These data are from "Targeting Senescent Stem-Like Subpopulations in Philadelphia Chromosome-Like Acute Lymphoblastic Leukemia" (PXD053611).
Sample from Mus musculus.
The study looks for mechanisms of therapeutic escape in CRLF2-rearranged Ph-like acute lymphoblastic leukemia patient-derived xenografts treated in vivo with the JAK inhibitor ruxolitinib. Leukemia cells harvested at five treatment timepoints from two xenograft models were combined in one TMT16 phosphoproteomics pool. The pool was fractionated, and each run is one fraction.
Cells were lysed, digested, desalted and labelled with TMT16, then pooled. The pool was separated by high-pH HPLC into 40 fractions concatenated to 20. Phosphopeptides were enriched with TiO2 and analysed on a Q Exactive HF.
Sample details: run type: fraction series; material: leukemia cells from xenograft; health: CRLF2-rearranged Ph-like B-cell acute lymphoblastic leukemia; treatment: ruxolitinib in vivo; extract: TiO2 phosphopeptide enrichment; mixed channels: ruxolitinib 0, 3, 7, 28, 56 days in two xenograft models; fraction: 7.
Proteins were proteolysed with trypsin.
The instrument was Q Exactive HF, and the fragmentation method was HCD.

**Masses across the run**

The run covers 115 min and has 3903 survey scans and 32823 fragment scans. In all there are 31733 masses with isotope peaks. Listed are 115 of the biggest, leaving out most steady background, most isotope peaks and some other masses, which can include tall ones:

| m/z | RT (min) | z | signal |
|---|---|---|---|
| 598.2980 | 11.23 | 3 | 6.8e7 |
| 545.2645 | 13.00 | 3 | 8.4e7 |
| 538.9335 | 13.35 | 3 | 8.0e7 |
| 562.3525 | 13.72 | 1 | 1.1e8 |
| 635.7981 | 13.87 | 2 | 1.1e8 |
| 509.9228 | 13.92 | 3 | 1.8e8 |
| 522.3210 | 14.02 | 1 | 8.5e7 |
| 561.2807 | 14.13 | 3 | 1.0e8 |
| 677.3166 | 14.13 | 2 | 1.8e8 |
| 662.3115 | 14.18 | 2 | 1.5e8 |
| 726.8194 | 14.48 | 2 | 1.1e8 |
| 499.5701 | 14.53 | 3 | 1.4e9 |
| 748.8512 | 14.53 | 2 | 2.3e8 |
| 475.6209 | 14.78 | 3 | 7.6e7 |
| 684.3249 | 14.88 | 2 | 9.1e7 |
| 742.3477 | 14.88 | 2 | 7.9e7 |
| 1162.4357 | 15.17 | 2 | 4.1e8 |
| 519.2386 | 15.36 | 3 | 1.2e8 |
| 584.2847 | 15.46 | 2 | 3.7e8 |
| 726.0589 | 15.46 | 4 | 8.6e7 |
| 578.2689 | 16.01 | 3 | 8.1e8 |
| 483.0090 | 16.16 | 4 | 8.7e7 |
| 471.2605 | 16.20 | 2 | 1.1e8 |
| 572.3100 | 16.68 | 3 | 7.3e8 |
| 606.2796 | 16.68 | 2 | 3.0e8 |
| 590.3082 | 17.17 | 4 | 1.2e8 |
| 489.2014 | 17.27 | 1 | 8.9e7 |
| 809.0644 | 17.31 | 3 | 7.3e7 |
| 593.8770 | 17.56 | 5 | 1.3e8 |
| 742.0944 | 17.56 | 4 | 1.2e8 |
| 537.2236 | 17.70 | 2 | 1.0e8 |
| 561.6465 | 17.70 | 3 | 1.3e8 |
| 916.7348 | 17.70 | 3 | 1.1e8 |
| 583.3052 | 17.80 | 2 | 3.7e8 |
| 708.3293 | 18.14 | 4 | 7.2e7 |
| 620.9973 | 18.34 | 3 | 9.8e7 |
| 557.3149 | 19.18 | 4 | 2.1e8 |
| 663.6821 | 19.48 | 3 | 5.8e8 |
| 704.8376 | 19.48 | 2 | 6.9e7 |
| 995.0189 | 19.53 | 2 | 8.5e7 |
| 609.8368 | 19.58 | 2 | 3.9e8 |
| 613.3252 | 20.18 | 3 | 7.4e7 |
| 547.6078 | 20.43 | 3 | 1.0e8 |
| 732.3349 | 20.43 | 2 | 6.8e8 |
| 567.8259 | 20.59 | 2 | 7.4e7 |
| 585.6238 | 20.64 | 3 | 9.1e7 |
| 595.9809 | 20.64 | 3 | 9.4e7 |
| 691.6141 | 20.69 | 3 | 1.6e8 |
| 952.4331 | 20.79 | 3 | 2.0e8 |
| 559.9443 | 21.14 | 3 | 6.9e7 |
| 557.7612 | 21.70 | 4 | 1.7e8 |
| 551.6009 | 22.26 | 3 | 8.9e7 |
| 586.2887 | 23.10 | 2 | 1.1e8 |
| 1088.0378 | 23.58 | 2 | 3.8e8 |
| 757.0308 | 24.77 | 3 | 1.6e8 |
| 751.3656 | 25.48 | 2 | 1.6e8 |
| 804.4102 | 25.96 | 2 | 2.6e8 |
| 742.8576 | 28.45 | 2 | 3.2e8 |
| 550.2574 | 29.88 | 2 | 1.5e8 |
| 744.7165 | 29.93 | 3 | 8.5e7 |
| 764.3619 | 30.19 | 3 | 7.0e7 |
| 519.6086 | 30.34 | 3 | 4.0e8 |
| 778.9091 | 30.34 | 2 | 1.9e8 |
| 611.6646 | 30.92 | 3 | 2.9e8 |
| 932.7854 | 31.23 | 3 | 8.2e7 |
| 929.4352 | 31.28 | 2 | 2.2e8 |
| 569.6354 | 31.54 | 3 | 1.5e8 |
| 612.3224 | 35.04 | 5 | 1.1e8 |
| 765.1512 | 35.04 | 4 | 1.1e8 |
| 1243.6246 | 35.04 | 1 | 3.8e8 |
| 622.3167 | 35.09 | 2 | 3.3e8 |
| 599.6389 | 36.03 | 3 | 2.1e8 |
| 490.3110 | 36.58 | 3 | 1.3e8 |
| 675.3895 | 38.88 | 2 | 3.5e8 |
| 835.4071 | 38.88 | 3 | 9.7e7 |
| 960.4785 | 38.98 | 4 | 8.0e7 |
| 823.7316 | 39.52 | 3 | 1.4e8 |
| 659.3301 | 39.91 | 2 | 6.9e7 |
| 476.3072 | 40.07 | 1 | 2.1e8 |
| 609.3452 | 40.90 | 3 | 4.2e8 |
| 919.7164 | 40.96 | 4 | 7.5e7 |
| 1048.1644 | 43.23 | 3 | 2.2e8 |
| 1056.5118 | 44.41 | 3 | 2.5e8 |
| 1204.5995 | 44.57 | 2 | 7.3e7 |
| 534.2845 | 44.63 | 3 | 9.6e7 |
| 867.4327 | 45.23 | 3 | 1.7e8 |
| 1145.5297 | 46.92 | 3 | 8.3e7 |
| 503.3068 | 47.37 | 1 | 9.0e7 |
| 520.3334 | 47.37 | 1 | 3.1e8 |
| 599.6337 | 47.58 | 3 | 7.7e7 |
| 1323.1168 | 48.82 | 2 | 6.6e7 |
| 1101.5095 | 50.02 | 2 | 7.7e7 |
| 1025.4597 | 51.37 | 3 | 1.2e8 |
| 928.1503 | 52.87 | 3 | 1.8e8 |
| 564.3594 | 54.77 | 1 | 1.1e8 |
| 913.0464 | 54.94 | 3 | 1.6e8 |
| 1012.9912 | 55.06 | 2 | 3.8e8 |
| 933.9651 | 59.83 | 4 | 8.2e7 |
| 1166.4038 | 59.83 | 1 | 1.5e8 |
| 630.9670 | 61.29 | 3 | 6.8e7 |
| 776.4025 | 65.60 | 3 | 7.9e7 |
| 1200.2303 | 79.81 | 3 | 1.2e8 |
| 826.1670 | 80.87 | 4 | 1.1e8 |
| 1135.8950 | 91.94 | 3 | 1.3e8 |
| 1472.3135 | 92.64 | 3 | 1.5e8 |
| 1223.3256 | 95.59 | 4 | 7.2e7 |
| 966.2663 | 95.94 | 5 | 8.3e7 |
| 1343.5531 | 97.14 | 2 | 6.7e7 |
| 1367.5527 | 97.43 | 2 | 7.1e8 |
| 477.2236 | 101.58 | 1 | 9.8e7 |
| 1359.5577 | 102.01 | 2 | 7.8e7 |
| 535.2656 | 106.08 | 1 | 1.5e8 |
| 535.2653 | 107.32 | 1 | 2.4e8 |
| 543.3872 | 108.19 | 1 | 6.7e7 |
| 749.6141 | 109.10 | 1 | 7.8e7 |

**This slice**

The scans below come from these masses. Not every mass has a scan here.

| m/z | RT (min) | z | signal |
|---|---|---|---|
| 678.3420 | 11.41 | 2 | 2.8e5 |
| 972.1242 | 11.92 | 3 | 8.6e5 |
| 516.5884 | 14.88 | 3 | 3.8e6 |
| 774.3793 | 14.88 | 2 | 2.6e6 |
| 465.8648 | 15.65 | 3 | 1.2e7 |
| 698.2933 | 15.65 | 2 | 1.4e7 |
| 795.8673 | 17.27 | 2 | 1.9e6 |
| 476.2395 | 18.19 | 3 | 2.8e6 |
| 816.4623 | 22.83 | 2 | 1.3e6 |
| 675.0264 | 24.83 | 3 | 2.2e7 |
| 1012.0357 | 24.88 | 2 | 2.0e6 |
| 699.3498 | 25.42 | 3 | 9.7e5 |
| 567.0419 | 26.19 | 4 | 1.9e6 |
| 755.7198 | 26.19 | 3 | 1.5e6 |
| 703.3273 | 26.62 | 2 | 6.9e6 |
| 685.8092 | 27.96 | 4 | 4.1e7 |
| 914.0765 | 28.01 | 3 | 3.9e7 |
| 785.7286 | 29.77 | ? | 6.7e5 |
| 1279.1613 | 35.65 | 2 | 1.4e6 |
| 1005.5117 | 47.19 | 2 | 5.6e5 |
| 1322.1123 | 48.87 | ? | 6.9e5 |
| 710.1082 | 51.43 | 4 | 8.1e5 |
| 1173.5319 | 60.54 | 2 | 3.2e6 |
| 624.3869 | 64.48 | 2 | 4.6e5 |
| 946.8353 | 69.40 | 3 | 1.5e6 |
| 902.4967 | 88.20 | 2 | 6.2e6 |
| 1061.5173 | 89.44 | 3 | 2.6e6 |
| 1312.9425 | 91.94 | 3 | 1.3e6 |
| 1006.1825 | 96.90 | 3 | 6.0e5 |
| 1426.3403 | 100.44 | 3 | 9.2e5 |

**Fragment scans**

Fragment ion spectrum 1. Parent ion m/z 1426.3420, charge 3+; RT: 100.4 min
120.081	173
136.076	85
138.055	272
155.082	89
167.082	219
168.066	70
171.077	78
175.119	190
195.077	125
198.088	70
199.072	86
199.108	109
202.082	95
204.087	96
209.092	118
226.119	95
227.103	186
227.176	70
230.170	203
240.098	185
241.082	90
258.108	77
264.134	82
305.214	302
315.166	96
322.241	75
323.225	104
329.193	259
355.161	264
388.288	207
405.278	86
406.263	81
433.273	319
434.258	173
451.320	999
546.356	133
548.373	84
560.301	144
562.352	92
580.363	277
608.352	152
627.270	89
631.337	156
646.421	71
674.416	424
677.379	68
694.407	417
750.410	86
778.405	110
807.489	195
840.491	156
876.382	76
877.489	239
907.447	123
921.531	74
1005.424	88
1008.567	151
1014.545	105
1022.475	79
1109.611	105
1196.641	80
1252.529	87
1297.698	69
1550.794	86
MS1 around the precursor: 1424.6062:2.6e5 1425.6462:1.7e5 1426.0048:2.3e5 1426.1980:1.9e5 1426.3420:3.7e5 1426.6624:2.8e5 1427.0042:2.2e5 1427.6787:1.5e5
Peaks accounted for:
- 120.081: imm F
- 305.214: tag ion
- 315.166: SNL internal
- 355.161: PEQ internal
- 406.263: a1
- 434.258: b1
- 451.320: y1
- 560.301: b3-H3PO4
- 562.352: y2-H2O
- 580.363: y2
- 631.337: b4-H3PO4
- 677.379: y3-NH3
- 694.407: y3
- 778.405: b5-H3PO4
- 807.489: y4
- 876.382: b5
- 907.447: b6-H3PO4
- 921.531: y5
- 1005.424: b6
- 1008.567: y6
- 1022.475: b7-H3PO4
- 1109.611: y7
- 1196.641: y8
- 1252.529: b9-H3PO4
- 1550.794: y11
Candidate sequences:
- (tmtpro)-EGS(ph)AFEDDDM(ox)LVSTSASNLLLEPEQSTSNLNEK(tmtpro) picked at isotope +2 | 90%
- (tmtpro)-EGS(ph)AFEDDDM(ox)LVSTSASN(deam)LLLEPEQSTSNLNEK(tmtpro) picked at isotope +1 | 5%
Either deamidation, or the instrument picked a heavier isotope.

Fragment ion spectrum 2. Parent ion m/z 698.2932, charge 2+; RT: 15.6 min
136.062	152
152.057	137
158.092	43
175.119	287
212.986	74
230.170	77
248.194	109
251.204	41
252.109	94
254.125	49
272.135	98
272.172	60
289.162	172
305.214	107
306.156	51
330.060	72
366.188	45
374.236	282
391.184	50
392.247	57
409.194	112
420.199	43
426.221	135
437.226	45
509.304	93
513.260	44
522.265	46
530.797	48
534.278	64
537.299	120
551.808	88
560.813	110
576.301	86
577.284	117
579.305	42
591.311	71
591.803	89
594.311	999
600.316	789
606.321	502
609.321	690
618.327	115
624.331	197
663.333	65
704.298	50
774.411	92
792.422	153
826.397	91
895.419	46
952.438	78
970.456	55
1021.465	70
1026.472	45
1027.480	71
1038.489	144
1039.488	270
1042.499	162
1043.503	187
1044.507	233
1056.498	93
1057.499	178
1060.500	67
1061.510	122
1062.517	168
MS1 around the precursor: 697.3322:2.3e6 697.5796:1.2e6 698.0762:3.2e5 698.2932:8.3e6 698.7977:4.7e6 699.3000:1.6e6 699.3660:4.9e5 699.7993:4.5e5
Peaks accounted for:
- 158.092: y1-NH3
- 175.119: y1
- 272.135: y2-NH3
- 289.162: y2
- 305.214: tag ion
- 306.156: PAH internal
- 409.194: y3-NH3
- 420.199: PAHN internal
- 426.221: y3
- 537.299: b2-H3PO4
- 577.284: y5-NH3
- 594.311: y5
- 663.333: y6-H3PO4
- 704.298: b3-H3PO4
- 826.397: y7-H3PO4
Candidate sequences:
- (tmtpro)-S(ph)YS(ph)PAHNR | 98%

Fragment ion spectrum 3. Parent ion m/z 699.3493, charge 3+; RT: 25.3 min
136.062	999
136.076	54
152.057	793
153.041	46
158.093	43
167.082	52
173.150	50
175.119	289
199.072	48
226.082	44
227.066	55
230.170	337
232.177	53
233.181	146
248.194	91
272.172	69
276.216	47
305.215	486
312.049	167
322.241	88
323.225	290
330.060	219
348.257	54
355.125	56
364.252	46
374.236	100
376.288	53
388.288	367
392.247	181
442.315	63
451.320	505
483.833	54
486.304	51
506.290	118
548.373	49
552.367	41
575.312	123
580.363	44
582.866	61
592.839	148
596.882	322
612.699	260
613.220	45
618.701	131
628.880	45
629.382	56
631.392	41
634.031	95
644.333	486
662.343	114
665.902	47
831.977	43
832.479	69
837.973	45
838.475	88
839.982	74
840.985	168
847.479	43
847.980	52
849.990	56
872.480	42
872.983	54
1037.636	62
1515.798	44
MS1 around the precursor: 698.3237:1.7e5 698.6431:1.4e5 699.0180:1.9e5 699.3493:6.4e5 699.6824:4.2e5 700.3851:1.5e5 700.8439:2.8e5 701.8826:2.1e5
Peaks accounted for:
- 305.215: tag ion
- 364.252: a1
- 392.247: b1
- 442.315: y2++
- 451.320: y1
- 506.290: b2
- 575.312: b3-H3PO4
- 596.882: y5-CH4SO++
- 628.880: y5++
- 629.382: y5++ iso1
Candidate sequences:
- (tmtpro)-SNS(ph)S(ph)PEM(ox)K(tmtpro)K(tmtpro) | 90%

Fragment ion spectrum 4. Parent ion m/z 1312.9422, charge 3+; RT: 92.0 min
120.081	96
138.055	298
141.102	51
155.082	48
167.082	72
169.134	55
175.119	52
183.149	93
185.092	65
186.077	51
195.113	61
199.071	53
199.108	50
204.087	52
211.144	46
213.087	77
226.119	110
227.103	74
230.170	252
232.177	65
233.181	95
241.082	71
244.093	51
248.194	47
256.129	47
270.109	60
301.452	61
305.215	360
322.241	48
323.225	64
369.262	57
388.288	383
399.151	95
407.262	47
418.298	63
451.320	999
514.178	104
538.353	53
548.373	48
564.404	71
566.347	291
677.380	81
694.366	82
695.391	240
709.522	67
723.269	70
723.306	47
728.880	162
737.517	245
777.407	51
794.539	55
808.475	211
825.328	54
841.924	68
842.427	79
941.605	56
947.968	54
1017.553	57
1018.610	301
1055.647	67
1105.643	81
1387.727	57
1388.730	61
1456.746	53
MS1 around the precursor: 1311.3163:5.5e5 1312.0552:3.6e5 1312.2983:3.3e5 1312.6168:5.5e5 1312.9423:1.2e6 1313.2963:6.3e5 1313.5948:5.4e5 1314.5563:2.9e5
Peaks accounted for:
- 120.081: imm F
- 167.082: SP-H2O internal
- 183.149: PL-CO internal
- 185.092: SP internal
- 199.108: PE-CO internal
- 211.144: PL internal
- 213.087: PD internal
- 227.103: PE internal
- 270.109: PDG internal
- 305.215: tag ion
- 369.262: b1++
- 399.151: EPDG internal
- 451.320: y1
- 514.178: PDGED internal
- 566.347: y2
- 677.380: y3-H2O
- 694.366: b7++
- 695.391: y3
- 709.522: a1
- 728.880: b8-H3PO4++
- 737.517: b1
- 777.407: b9-H3PO4++
- 794.539: b2
- 808.475: y4
- 841.924: b10-H3PO4++
- 842.427: b10-H3PO4++ iso1
- 941.605: b3
- 947.968: b12-H3PO4++
- 1018.610: y6
- 1055.647: b4
- 1105.643: y7
- 1387.727: b7
- 1388.730: b7 iso1
- 1456.746: b8-H3PO4
Candidate sequences:
- (tmtpro)-K(tmtpro)GFNGC(cam)DS(ph)PEPDGEDS(ph)LEQSPLLEDK(tmtpro) picked at isotope +1 | 75%
- (tmtpro)-K(tmtpro)GFNGC(cam)DS(ph)PEPDGEDSLEQS(ph)PLLEDK(tmtpro) picked at isotope +1 | 15%
Too few site-determining ions to place the modification firmly.

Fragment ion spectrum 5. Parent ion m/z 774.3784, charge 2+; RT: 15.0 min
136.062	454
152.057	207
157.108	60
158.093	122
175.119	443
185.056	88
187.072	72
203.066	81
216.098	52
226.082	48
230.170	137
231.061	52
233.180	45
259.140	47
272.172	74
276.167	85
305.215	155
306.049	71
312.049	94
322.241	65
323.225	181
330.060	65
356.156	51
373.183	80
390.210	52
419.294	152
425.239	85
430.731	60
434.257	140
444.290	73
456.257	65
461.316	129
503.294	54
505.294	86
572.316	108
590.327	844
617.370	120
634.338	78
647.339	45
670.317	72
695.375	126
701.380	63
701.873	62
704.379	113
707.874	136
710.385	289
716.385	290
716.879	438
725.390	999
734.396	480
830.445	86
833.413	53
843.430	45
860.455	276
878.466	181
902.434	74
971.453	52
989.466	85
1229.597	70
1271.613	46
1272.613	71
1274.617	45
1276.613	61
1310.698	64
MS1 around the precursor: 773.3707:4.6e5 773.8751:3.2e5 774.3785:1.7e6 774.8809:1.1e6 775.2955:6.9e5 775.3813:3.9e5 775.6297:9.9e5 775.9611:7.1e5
Peaks accounted for:
- 157.108: y1-H2O
- 158.093: y1-NH3
- 175.119: y1
- 185.056: DS-H2O internal
- 203.066: DS internal
- 216.098: NT internal
- 259.140: y2-NH3
- 276.167: y2
- 305.215: tag ion
- 373.183: y3-NH3
- 390.210: y3
- 430.731: b5-H3PO4++
- 461.316: b1
- 503.294: y4
- 572.316: y5-H2O
- 590.327: y5
- 617.370: b3-H3PO4
- 725.390: parent-H3PO4++
- 833.413: y7
- 860.455: b5-H3PO4
- 902.434: y8-H3PO4
- 989.466: y9-H3PO4
Candidate sequences:
- (tmtpro)-RSS(ph)QDSLNTR | 90%
- (tmtpro)-RS(ph)SQDSLNTR | 5%
Too few site-determining ions to place the modification firmly.

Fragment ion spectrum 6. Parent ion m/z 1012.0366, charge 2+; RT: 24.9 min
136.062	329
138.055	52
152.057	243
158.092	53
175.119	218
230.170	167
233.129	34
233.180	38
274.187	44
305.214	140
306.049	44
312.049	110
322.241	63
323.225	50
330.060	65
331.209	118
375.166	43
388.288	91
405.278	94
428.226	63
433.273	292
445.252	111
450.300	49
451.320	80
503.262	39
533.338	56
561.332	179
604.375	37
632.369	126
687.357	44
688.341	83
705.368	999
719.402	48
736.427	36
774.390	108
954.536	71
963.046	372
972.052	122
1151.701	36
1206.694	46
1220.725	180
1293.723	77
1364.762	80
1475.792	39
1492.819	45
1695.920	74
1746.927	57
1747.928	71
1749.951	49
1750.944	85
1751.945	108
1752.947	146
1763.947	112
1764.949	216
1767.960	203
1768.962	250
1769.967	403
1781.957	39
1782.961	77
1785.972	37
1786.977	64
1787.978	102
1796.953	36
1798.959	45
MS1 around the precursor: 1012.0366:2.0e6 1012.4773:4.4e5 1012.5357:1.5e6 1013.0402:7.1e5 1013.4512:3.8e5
Peaks accounted for:
- 158.092: y1-NH3
- 175.119: y1
- 274.187: y2
- 305.214: tag ion
- 331.209: y3
- 375.166: PYN internal
- 405.278: a1
- 428.226: y4-NH3
- 433.273: b1
- 445.252: y4
- 533.338: a2
- 561.332: b2
- 604.375: a3
- 632.369: b3
- 688.341: y6-NH3
- 705.368: y6
- 719.402: b4
- 774.390: y7-H3PO4
- 963.046: parent-H3PO4++
- 1151.701: b5
- 1206.694: y8-H3PO4
- 1220.725: b6-H3PO4
- 1293.723: y9-H3PO4
- 1364.762: y10-H3PO4
- 1492.819: y11-H3PO4
Candidate sequences:
- (tmtpro)-QQASK(tmtpro)S(ph)PYNGVR | 99%

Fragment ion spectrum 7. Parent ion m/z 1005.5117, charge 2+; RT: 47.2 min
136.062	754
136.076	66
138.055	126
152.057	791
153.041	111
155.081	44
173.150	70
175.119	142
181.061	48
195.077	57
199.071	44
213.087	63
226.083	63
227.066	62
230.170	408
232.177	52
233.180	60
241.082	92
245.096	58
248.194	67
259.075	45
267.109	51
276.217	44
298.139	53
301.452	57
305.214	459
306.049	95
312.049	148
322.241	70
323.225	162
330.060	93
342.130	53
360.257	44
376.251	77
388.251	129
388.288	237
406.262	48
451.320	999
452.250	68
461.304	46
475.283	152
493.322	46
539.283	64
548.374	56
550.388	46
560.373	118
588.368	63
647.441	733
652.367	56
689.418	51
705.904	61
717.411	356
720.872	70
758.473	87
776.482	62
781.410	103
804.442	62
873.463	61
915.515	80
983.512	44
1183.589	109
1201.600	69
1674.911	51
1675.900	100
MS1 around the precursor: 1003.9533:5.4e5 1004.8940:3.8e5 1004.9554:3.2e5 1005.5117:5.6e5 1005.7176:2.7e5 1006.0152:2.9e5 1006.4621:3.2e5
Peaks accounted for:
- 298.139: AEP internal
- 305.214: tag ion
- 451.320: y1
- 452.250: b1
- 475.283: b2-CH4SO
- 539.283: b2
- 550.388: y2
- 588.368: b3-CH4SO
- 647.441: y3
- 652.367: b3
- 717.411: b4-CH4SO
- 758.473: y4-H2O
- 776.482: y4
- 781.410: b4
Candidate sequences:
- (tmtpro)-M(ox)SLES(ph)SQAEPVK(tmtpro) | 70%
- (tmtpro)-M(ox)SLESS(ph)QAEPVK(tmtpro) | 25%
Too few site-determining ions to place the modification firmly.

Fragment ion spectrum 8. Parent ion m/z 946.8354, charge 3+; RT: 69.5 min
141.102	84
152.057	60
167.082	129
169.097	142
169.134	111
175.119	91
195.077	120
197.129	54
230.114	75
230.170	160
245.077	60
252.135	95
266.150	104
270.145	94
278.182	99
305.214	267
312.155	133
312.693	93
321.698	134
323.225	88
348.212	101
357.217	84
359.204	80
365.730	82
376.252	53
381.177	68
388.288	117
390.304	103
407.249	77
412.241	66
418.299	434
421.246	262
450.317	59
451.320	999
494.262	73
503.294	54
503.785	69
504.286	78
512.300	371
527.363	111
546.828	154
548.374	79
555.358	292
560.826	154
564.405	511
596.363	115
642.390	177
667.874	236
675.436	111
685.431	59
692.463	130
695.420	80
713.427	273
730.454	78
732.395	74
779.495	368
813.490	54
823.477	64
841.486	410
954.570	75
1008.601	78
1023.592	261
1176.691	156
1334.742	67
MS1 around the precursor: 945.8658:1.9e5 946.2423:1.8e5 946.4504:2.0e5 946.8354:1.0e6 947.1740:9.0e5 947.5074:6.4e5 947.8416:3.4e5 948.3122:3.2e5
Peaks accounted for:
- 141.102: PA-CO internal
- 169.097: PA internal
- 169.134: PV-CO internal
- 197.129: PV internal
- 230.114: TQ internal
- 245.077: DE internal
- 252.135: TPA-H2O internal
- 270.145: TPA internal
- 278.182: b2++
- 305.214: tag ion
- 312.155: PVD internal
- 312.693: b3-H2O++
- 321.698: b3++
- 348.212: b4-H2O++
- 357.217: b4++
- 390.304: a1
- 412.241: b5-H2O++
- 418.299: b1
- 421.246: b5++
- 451.320: y1
- 512.300: b7-H3PO4++
- 527.363: a2
- 555.358: b2
- 560.826: b8-H3PO4++
- 564.405: y2
- 642.390: b3
- 667.874: b10-H3PO4++
- 675.436: y3-NH3
- 685.431: a4
- 692.463: y3
- 695.420: b4-H2O
- 713.427: b4
- 732.395: b11-H3PO4++
- 779.495: y4
- 813.490: a5
- 823.477: b5-H2O
- 841.486: b5
- 954.570: b6
- 1008.601: y6
- 1023.592: b7-H3PO4
- 1176.691: y8
- 1334.742: b10-H3PO4
Candidate sequences:
- (tmtpro)-LHSAQLS(ph)PVDETPATQSQLK(tmtpro) | 99%

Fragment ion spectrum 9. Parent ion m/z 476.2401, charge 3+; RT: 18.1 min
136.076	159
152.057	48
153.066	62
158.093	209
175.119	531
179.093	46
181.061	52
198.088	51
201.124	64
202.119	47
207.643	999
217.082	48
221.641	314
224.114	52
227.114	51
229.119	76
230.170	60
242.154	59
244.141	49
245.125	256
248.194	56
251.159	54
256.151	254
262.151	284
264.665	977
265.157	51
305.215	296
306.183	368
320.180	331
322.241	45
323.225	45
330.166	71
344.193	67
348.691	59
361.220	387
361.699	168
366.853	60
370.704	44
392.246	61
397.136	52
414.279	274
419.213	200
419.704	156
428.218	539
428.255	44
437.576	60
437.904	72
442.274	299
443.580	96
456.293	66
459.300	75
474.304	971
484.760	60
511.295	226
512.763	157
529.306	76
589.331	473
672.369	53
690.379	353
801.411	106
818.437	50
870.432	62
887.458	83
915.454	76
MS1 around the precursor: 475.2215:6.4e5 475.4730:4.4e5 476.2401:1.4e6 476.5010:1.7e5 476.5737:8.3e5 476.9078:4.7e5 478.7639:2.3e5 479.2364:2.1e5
Peaks accounted for:
- 158.093: y1-NH3
- 175.119: y1
- 201.124: DL-CO internal
- 217.082: TD internal
- 221.641: b1++
- 229.119: DL internal
- 244.141: y2-H2O
- 245.125: y2-NH3
- 256.151: b2-H3PO4++
- 262.151: y2
- 305.215: tag ion
- 320.180: b3-H3PO4++
- 330.166: TDL internal
- 344.193: y3-NH3
- 361.220: y3
- 370.704: b4-H3PO4++
- 414.279: a1
- 428.218: b5-H3PO4++
- 442.274: b1
- 443.580: parent-H3PO4+++
- 456.293: y4-H2O
- 474.304: y4
- 484.760: b6-H3PO4++
- 511.295: b2-H3PO4
- 589.331: y5
- 672.369: y6-H2O
- 690.379: y6
- 801.411: y7-NH3
- 818.437: y7
- 887.458: y8-H3PO4
Candidate sequences:
- (tmtpro)-HS(ph)QTDLVSR | 99%

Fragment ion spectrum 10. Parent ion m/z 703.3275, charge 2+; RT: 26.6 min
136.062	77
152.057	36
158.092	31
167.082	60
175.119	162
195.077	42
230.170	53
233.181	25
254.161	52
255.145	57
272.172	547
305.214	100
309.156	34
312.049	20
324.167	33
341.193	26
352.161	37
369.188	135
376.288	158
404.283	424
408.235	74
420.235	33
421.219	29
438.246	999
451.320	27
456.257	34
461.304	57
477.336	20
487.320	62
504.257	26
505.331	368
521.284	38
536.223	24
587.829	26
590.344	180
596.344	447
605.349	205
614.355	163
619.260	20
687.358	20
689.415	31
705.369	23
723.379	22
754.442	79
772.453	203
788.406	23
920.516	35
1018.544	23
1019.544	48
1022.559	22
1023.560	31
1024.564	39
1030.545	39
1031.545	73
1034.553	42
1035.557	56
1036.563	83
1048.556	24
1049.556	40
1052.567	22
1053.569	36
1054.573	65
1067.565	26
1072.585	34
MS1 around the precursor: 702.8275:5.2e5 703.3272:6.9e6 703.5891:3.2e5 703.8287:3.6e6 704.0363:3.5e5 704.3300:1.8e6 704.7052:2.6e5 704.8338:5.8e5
Peaks accounted for:
- 158.092: y1-NH3
- 175.119: y1
- 254.161: y2-H2O
- 255.145: y2-NH3
- 272.172: y2
- 305.214: tag ion
- 341.193: y3-H3PO4
- 376.288: a1
- 404.283: b1
- 438.246: y4-H3PO4
- 477.336: a2
- 487.320: b2-H2O
- 505.331: b2
- 536.223: y4
- 619.260: y5-H3PO4
- 689.415: b4
- 772.453: b5-H3PO4
Candidate sequences:
- (tmtpro)-VTPST(ph)PS(ph)PR | 99%

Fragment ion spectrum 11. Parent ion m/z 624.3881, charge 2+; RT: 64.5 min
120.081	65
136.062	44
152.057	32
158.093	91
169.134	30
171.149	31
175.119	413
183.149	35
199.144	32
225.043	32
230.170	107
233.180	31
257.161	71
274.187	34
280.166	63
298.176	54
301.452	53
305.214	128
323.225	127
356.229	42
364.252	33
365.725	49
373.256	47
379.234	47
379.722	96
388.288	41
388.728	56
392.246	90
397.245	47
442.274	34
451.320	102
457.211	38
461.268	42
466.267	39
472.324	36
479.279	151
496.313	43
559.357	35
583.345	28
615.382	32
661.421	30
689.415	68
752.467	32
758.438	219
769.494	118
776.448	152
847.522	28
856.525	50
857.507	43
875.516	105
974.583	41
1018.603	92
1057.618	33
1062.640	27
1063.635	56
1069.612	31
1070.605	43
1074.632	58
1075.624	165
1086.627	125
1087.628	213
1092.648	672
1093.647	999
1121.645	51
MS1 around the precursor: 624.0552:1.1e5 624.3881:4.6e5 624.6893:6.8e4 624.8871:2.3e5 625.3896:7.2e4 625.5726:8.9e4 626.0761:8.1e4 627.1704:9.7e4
Peaks accounted for:
- 158.093: y1-NH3
- 175.119: y1
- 257.161: y2-NH3
- 274.187: y2
- 280.166: SPL-H2O internal
- 298.176: SPL internal
- 305.214: tag ion
- 356.229: y3-NH3
- 364.252: a1
- 373.256: y3
- 392.246: b1
- 397.245: PLSV internal
- 461.268: b2-H2O
- 472.324: y4
- 479.279: b2
- 496.313: PLSVV internal
- 559.357: y5
- 615.382: parent-H2O++
- 661.421: a4
- 689.415: b4
- 752.467: y7-NH3
- 758.438: b5-H2O
- 769.494: y7
- 776.448: b5
- 847.522: a6
- 856.525: y8
- 857.507: b6-H2O
- 875.516: b6
- 974.583: b7
Candidate sequences:
- (tmtpro)-SSPLSVVVR | 99%

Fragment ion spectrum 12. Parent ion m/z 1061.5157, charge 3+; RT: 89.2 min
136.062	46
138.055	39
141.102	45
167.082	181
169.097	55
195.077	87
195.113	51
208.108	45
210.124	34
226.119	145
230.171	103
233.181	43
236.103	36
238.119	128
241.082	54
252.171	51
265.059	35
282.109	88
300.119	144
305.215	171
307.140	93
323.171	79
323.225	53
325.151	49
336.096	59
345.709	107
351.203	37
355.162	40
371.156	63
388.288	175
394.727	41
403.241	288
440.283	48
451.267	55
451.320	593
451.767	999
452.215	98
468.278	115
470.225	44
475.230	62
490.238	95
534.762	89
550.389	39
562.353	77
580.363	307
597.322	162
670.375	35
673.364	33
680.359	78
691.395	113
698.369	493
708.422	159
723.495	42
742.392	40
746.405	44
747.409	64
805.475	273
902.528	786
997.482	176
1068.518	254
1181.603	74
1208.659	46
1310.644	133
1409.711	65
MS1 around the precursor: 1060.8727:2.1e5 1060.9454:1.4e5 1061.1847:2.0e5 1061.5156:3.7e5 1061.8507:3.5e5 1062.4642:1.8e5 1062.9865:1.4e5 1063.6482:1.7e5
Peaks accounted for: none made
Candidate sequences: no confident match

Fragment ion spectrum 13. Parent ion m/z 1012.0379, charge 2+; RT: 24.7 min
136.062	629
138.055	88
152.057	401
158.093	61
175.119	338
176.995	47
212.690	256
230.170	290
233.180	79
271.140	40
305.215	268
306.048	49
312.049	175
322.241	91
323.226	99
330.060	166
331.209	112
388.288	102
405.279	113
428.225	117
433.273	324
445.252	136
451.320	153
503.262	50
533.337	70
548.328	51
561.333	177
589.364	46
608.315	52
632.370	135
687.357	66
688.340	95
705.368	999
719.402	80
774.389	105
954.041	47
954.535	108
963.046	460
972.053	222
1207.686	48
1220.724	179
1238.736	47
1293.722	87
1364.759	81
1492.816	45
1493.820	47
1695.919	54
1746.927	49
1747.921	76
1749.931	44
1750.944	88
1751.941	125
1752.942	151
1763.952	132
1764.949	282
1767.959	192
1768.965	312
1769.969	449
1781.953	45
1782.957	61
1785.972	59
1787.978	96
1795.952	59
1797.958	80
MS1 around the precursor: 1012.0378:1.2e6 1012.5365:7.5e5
The same precursor as scan 6 and at about the same time. Recurring here: scan 6's b1, b2, b3, b4, y1, y3, y4 and y6.
Peaks accounted for:
- 158.093: y1-NH3
- 175.119: y1
- 271.140: NGV internal
- 305.215: tag ion
- 331.209: y3
- 405.279: a1
- 428.225: y4-NH3
- 433.273: b1
- 445.252: y4
- 533.337: a2
- 561.333: b2
- 608.315: y5
- 632.370: b3
- 688.340: y6-NH3
- 705.368: y6
- 719.402: b4
- 774.389: y7-H3PO4
- 963.046: parent-H3PO4++
- 1220.724: b6-H3PO4
- 1293.722: y9-H3PO4
- 1364.759: y10-H3PO4
- 1492.816: y11-H3PO4
- 1493.820: y11-H3PO4 iso1
Candidate sequences:
- (tmtpro)-QQASK(tmtpro)S(ph)PYNGVR | 99%

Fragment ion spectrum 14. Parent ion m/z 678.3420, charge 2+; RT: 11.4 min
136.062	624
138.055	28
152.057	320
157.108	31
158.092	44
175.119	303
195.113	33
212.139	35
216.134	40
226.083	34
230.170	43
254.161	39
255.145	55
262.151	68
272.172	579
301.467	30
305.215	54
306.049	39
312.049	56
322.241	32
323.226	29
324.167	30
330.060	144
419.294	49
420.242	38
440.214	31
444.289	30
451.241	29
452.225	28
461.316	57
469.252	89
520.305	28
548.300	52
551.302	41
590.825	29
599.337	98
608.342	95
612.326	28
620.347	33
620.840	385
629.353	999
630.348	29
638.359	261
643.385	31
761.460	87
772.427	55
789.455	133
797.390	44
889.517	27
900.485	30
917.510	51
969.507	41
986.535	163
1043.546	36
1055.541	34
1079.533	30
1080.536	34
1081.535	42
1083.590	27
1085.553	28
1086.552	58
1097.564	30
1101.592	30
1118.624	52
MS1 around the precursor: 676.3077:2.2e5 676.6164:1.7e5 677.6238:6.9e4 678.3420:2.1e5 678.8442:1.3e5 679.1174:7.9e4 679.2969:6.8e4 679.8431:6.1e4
Peaks accounted for:
- 157.108: y1-H2O
- 158.092: y1-NH3
- 175.119: y1
- 254.161: y2-H2O
- 255.145: y2-NH3
- 272.172: y2
- 305.215: tag ion
- 461.316: b1
- 469.252: y4-H3PO4
- 629.353: parent-H3PO4++
- 643.385: b3-NH3
- 761.460: a4
- 772.427: b4-NH3
- 789.455: b4
- 797.390: y7-H3PO4
- 889.517: a5
- 900.485: b5-NH3
- 917.510: b5
- 986.535: b6-H3PO4
- 1083.590: b7-H3PO4
Candidate sequences:
- (tmtpro)-RAQEQS(ph)PR | 99%

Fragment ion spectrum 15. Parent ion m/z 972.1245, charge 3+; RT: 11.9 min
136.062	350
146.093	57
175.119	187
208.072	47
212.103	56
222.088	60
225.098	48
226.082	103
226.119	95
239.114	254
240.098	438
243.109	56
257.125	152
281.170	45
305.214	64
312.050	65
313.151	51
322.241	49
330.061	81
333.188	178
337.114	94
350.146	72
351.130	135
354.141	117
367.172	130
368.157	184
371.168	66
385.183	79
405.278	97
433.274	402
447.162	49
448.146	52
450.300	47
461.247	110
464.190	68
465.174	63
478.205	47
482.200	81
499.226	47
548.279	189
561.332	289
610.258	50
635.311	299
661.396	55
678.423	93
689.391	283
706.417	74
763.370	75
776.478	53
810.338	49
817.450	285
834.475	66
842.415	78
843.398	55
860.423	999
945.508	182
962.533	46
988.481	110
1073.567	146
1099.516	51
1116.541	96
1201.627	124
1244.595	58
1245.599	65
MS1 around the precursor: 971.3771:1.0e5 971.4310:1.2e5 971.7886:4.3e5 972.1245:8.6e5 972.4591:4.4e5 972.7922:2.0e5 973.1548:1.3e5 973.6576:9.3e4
Peaks accounted for:
- 305.214: tag ion
- 385.183: QQQ internal
- 405.278: a1
- 433.274: b1
- 561.332: b2
- 661.396: a3
- 689.391: b3
- 817.450: b4
- 945.508: b5
- 1073.567: b6
- 1201.627: b7
Candidate sequences:
- (tmtpro)-QQQQQQQQQQQQEAWLSS(ph)TSL | 25%
- (tmtpro)-QQQQQQQQQQQQEAWLS(ph)STSL | 25%
- (tmtpro)-QQQQQQQQQQQQEAWLSSTS(ph)L | 15%
- (tmtpro)-QQQQQQQQQQQQEAWLSST(ph)SL | 15%
Too few site-determining ions to place the modification firmly.

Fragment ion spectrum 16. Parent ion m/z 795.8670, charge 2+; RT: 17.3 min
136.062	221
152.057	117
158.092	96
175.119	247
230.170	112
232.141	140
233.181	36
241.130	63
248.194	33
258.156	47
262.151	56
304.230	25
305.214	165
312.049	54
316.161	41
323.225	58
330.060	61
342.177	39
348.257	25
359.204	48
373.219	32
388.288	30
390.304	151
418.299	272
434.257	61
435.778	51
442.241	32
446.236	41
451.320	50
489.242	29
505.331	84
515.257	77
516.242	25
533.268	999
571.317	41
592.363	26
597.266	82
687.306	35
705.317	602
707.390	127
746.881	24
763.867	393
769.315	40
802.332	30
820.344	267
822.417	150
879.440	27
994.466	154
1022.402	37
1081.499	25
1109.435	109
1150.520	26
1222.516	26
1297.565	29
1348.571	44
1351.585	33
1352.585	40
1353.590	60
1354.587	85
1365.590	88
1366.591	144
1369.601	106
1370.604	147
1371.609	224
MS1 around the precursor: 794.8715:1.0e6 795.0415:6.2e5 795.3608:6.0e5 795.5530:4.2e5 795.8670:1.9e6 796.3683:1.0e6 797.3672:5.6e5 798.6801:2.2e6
Peaks accounted for:
- 158.092: y1-NH3
- 175.119: y1
- 258.156: y2-CH4SO
- 305.214: tag ion
- 359.204: y3-CH4SO
- 390.304: a1
- 418.299: b1
- 446.236: y4-CH4SO
- 505.331: b2
- 533.268: y5-CH4SO
- 592.363: b3
- 597.266: y5
- 705.317: y7-CH4SO
- 707.390: b4
- 763.867: parent-CH4SO++
- 769.315: y7
- 820.344: y8-CH4SO
- 822.417: b5
- 879.440: b6
- 994.466: b7
- 1022.402: y10-CH4SO
- 1081.499: b8
- 1109.435: y11-CH4SO
- 1150.520: b9-H2O
Candidate sequences:
- (tmtpro)-LSSDDGDSSTM(ox)R | 99%

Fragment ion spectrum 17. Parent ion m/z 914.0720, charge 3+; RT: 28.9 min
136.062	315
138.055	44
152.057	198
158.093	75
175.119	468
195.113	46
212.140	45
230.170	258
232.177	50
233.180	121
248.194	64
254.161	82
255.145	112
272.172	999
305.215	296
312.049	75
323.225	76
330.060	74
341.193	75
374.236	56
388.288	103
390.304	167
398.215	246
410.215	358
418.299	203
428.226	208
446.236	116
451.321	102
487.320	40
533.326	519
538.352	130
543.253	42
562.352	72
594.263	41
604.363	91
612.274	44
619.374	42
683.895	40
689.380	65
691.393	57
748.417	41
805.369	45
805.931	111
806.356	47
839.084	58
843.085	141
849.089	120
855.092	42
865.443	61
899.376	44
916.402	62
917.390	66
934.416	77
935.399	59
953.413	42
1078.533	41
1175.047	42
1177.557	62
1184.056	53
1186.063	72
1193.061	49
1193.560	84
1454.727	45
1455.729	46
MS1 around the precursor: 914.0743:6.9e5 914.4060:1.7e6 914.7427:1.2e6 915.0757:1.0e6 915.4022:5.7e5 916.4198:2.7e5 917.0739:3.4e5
Peaks accounted for:
- 158.093: y1-NH3
- 175.119: y1
- 254.161: y2-H2O
- 255.145: y2-NH3
- 272.172: y2
- 305.215: tag ion
- 341.193: y3-H3PO4
- 390.304: a1
- 418.299: b1
- 428.226: y4-H3PO4
- 533.326: b2
- 562.352: b5++
- 604.363: b3
- 619.374: b6++
- 683.895: b7++
- 691.393: b4
- 748.417: b8++
- 805.931: b9++
Candidate sequences:
- (tmtpro)-IDASK(tmtpro)NEEDEGHS(ph)NSS(ph)PR | 95%

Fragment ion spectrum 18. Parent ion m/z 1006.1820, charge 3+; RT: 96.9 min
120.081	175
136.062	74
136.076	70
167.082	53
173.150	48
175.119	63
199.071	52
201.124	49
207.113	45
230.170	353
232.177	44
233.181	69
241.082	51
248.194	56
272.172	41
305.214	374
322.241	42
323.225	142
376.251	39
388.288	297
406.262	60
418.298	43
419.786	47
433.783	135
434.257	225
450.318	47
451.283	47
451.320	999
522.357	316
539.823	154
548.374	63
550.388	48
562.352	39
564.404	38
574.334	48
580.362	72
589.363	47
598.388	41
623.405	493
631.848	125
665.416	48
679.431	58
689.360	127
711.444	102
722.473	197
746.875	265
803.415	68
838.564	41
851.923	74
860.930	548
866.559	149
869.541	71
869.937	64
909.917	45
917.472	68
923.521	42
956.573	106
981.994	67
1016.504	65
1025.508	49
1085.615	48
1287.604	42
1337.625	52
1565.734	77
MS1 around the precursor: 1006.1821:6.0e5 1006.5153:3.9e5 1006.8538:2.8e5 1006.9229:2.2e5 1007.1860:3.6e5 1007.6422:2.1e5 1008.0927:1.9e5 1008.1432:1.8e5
Peaks accounted for:
- 120.081: imm F
- 201.124: VT internal
- 305.214: tag ion
- 406.262: a1
- 433.783: b2++
- 434.257: b1
- 451.320: y1
- 522.357: y2
- 539.823: b4++
- 574.334: b5-H3PO4++
- 623.405: y3
- 631.848: b6-H3PO4++
- 689.360: b7-H3PO4++
- 722.473: y4
- 746.875: b8-H3PO4++
- 803.415: b9-H3PO4++
- 838.564: a2
- 860.930: b10-H3PO4++
- 866.559: b2
- 869.541: y5
- 909.917: b10++
- 917.472: b11-H3PO4++
- 956.573: y6
- 981.994: b12-H3PO4++
- 1025.508: b13-H3PO4++
- 1085.615: y7
Candidate sequences:
- (tmtpro)-EK(tmtpro)PDS(ph)DDDLDIESFVTAK(tmtpro) | 99%

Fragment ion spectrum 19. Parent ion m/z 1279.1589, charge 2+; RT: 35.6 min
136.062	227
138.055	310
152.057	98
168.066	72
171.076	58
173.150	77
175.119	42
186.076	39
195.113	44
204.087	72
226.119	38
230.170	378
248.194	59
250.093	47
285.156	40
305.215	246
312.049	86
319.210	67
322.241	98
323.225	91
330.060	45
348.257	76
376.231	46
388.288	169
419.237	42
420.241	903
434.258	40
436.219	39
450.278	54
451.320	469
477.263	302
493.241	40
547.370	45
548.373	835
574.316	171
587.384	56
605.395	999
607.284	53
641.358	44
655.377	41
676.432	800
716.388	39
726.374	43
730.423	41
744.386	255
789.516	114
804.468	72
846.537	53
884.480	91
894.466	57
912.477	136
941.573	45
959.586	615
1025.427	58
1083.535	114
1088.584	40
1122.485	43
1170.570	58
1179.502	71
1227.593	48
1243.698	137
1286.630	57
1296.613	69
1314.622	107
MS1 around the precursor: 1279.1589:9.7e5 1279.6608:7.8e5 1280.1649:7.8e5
Peaks accounted for:
- 171.076: P(ox)G internal
- 226.119: GPA internal
- 305.215: tag ion
- 420.241: b1
- 436.219: PP(ox)GPA internal
- 451.320: y1
- 477.263: b2
- 493.241: PP(ox)GPAG internal
- 548.373: y2
- 574.316: b3
- 587.384: y3-H2O
- 605.395: y3
- 676.432: y4
- 716.388: a5
- 726.374: b5-H2O
- 744.386: b5
- 789.516: y5
- 846.537: y6
- 884.480: a7
- 894.466: b7-H2O
- 912.477: b7
- 959.586: y7
- 1083.535: b9
- 1170.570: b10
- 1227.593: b11
- 1243.698: y10
- 1286.630: a12
- 1296.613: b12-H2O
- 1314.622: b12
Candidate sequences:
- (tmtpro)-DGPP(ox)GPAGNSGSP(ox)GNP(ox)GIAGPK(tmtpro) | 75%

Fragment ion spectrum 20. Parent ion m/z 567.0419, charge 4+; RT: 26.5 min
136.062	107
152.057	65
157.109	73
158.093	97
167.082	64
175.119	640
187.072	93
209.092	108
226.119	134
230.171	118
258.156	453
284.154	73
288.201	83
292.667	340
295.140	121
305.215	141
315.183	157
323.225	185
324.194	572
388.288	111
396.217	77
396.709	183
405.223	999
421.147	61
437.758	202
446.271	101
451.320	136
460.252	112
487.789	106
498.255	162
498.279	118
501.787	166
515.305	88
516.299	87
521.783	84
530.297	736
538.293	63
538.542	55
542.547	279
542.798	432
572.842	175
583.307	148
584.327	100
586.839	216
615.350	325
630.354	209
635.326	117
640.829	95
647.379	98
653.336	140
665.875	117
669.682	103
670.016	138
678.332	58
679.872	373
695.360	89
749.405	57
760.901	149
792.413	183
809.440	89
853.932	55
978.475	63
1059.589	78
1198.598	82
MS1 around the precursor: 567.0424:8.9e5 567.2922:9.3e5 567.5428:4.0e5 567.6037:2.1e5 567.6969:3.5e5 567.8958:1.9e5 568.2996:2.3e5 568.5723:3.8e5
Peaks accounted for:
- 157.109: y1-H2O
- 158.093: y1-NH3
- 175.119: y1
- 187.072: AD internal
- 226.119: PQ internal
- 258.156: y4++
- 292.667: y5-H3PO4++
- 305.215: tag ion
- 324.194: b3++
- 405.223: y7-H3PO4++
- 437.758: b5++
- 498.255: y9-H3PO4++
- 498.279: y4-NH3
- 501.787: b6++
- 515.305: y4
- 521.783: b7-NH3++
- 530.297: b7++
- 542.547: parent-H3PO4++++
- 542.798: parent-H3PO4++++ iso1
- 583.307: y11-H3PO4++
- 584.327: y5-H3PO4
- 586.839: b8++
- 615.350: b9++
- 630.354: b3-NH3
- 647.379: b3
- 679.872: b10++
- 760.901: y14-H3PO4++
- 809.440: y7-H3PO4
- 853.932: y16-H3PO4++
- 1059.589: b7
Candidate sequences:
- (tmtpro)-RADLNQGIGEPQS(ph)PSRR | 99%

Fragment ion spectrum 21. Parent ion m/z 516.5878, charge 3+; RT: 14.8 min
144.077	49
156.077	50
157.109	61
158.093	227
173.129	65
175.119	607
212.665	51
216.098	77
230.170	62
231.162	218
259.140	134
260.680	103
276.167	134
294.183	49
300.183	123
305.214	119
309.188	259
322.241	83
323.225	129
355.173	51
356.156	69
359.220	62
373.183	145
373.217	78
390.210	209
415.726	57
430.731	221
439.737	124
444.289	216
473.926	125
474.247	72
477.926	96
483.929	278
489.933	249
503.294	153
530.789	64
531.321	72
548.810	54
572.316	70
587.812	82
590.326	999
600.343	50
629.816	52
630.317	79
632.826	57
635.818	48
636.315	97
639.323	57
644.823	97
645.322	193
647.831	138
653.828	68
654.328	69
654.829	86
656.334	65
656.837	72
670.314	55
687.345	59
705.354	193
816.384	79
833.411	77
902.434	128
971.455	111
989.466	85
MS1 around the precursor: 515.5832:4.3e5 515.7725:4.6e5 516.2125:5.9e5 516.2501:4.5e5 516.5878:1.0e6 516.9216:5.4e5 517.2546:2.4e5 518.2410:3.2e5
Same neutral mass as scan 5, at another charge and at about the same time. Shared peaks include scan 5's y1, y2, y3, y4, y5 and y7.
Peaks accounted for:
- 157.109: y1-H2O
- 158.093: y1-NH3
- 175.119: y1
- 216.098: NT internal
- 231.162: b1++
- 259.140: y2-NH3
- 276.167: y2
- 305.214: tag ion
- 309.188: b3-H3PO4++
- 373.183: y3-NH3
- 373.217: b4-H3PO4++
- 390.210: y3
- 430.731: b5-H3PO4++
- 474.247: b6-H3PO4++
- 483.929: parent-H3PO4+++
- 503.294: y4
- 530.789: b7-H3PO4++
- 531.321: b2-NH3
- 572.316: y5-H2O
- 587.812: b8-H3PO4++
- 590.326: y5
- 705.354: y6
- 816.384: y7-NH3
- 833.411: y7
- 902.434: y8-H3PO4
- 989.466: y9-H3PO4
Candidate sequences:
- (tmtpro)-RSS(ph)QDSLNTR | 95%

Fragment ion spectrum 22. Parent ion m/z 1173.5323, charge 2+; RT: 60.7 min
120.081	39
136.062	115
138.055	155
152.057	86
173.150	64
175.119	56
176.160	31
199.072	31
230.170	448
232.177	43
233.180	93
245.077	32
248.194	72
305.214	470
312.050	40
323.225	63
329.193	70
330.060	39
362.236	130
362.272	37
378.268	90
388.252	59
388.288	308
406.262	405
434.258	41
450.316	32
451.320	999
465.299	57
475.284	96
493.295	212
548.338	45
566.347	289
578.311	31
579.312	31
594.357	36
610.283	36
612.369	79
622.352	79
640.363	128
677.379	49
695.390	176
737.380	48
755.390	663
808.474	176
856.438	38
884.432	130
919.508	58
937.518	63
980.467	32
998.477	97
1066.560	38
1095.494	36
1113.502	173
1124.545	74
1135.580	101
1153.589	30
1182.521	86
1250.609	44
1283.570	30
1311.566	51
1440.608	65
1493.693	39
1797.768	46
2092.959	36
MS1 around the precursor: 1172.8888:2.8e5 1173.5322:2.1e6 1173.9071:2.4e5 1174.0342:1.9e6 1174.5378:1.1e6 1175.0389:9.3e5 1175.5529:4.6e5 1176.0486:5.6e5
Peaks accounted for:
- 120.081: imm F
- 245.077: DE internal
- 305.214: tag ion
- 378.268: a1
- 406.262: b1
- 451.320: y1
- 465.299: a2
- 475.284: b2-H2O
- 493.295: b2
- 548.338: y2-H2O
- 566.347: y2
- 612.369: a3
- 622.352: b3-H2O
- 640.363: b3
- 677.379: y3-H2O
- 695.390: y3
- 737.380: b4-H2O
- 755.390: b4
- 808.474: y4
- 856.438: a5
- 884.432: b5
- 919.508: y5-H2O
- 937.518: y5
- 980.467: b6-H2O
- 998.477: b6
- 1066.560: y6
- 1095.494: b7-H2O
- 1113.502: b7
- 1124.545: parent-H3PO4++
- 1135.580: y7-H3PO4
- 1182.521: b8-H3PO4
- 1250.609: y8-H3PO4
- 1311.566: b9-H3PO4
- 1440.608: b10-H3PO4
- 1493.693: y10-H3PO4
- 1797.768: b13-H3PO4
Candidate sequences:
- (tmtpro)-TSFDENDS(ph)EELEDK(tmtpro) | 99%

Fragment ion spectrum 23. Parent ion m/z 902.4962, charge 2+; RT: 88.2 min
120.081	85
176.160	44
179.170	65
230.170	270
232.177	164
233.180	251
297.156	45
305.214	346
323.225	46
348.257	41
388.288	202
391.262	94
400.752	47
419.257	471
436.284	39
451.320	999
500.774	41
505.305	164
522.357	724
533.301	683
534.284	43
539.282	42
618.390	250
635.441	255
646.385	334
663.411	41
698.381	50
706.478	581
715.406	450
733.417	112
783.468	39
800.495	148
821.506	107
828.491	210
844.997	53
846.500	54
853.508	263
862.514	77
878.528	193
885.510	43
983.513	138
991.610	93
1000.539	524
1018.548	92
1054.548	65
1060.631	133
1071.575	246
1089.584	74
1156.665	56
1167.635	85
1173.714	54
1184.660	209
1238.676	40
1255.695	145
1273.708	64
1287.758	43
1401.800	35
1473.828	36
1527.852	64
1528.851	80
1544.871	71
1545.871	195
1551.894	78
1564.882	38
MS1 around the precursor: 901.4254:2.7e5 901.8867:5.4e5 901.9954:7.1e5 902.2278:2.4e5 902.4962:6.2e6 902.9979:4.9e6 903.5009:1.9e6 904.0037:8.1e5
Peaks accounted for:
- 305.214: tag ion
- 391.262: a1
- 419.257: b1
- 451.320: y1
- 505.305: a2
- 522.357: y2
- 533.301: b2
- 618.390: a3
- 635.441: y3
- 646.385: b3
- 706.478: y4
- 715.406: b4-H3PO4
- 821.506: y5
- 828.491: b5-H3PO4
- 853.508: parent-H3PO4++
- 878.528: y6
- 885.510: b6-H3PO4
- 991.610: y7
- 1000.539: b7-H3PO4
- 1060.631: y8-H3PO4
- 1071.575: b8-H3PO4
- 1173.714: y9-H3PO4
- 1184.660: b9-H3PO4
- 1255.695: b10-H3PO4
- 1287.758: y10-H3PO4
Candidate sequences:
- (tmtpro)-NNLS(ph)LGDALAK(tmtpro) | 99%

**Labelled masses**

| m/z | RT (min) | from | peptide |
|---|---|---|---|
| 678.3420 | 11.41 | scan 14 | (tmtpro)-RAQEQS(ph)PR |
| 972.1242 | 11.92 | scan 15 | (tmtpro)-QQQQQQQQQQQQEAWLSS(ph)TSL (only a guess) |
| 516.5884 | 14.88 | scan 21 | (tmtpro)-RSS(ph)QDSLNTR |
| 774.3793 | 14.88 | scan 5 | (tmtpro)-RSS(ph)QDSLNTR (site uncertain) |
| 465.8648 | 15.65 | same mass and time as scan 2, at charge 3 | (tmtpro)-S(ph)YS(ph)PAHNR |
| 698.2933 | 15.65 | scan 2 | (tmtpro)-S(ph)YS(ph)PAHNR |
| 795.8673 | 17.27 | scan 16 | (tmtpro)-LSSDDGDSSTM(ox)R |
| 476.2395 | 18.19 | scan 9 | (tmtpro)-HS(ph)QTDLVSR |
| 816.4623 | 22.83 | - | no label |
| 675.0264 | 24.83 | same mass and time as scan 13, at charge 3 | (tmtpro)-QQASK(tmtpro)S(ph)PYNGVR |
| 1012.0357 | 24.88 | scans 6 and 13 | (tmtpro)-QQASK(tmtpro)S(ph)PYNGVR |
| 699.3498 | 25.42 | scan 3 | (tmtpro)-SNS(ph)S(ph)PEM(ox)K(tmtpro)K(tmtpro) |
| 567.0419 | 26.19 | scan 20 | (tmtpro)-RADLNQGIGEPQS(ph)PSRR |
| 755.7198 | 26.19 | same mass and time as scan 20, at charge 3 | (tmtpro)-RADLNQGIGEPQS(ph)PSRR |
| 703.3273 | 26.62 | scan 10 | (tmtpro)-VTPST(ph)PS(ph)PR |
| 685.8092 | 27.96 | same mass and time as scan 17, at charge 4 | (tmtpro)-IDASK(tmtpro)NEEDEGHS(ph)NSS(ph)PR |
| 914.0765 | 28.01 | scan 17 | (tmtpro)-IDASK(tmtpro)NEEDEGHS(ph)NSS(ph)PR |
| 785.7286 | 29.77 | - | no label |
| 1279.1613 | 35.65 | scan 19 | (tmtpro)-DGPP(ox)GPAGNSGSP(ox)GNP(ox)GIAGPK(tmtpro) (uncertain) |
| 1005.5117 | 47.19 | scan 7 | (tmtpro)-M(ox)SLES(ph)SQAEPVK(tmtpro) (site uncertain) |
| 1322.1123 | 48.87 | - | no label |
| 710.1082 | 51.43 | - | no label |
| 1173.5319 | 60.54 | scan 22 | (tmtpro)-TSFDENDS(ph)EELEDK(tmtpro) |
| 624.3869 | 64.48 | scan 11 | (tmtpro)-SSPLSVVVR |
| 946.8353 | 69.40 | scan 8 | (tmtpro)-LHSAQLS(ph)PVDETPATQSQLK(tmtpro) |
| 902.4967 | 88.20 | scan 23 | (tmtpro)-NNLS(ph)LGDALAK(tmtpro) |
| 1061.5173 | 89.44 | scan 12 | no label |
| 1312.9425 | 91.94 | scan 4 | (tmtpro)-K(tmtpro)GFNGC(cam)DS(ph)PEPDGEDS(ph)LEQSPLLEDK(tmtpro) picked at isotope +1 (site uncertain) |
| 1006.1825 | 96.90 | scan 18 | (tmtpro)-EK(tmtpro)PDS(ph)DDDLDIESFVTAK(tmtpro) |
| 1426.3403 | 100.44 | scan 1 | (tmtpro)-EGS(ph)AFEDDDM(ox)LVSTSASNLLLEPEQSTSNLNEK(tmtpro) picked at isotope +2 |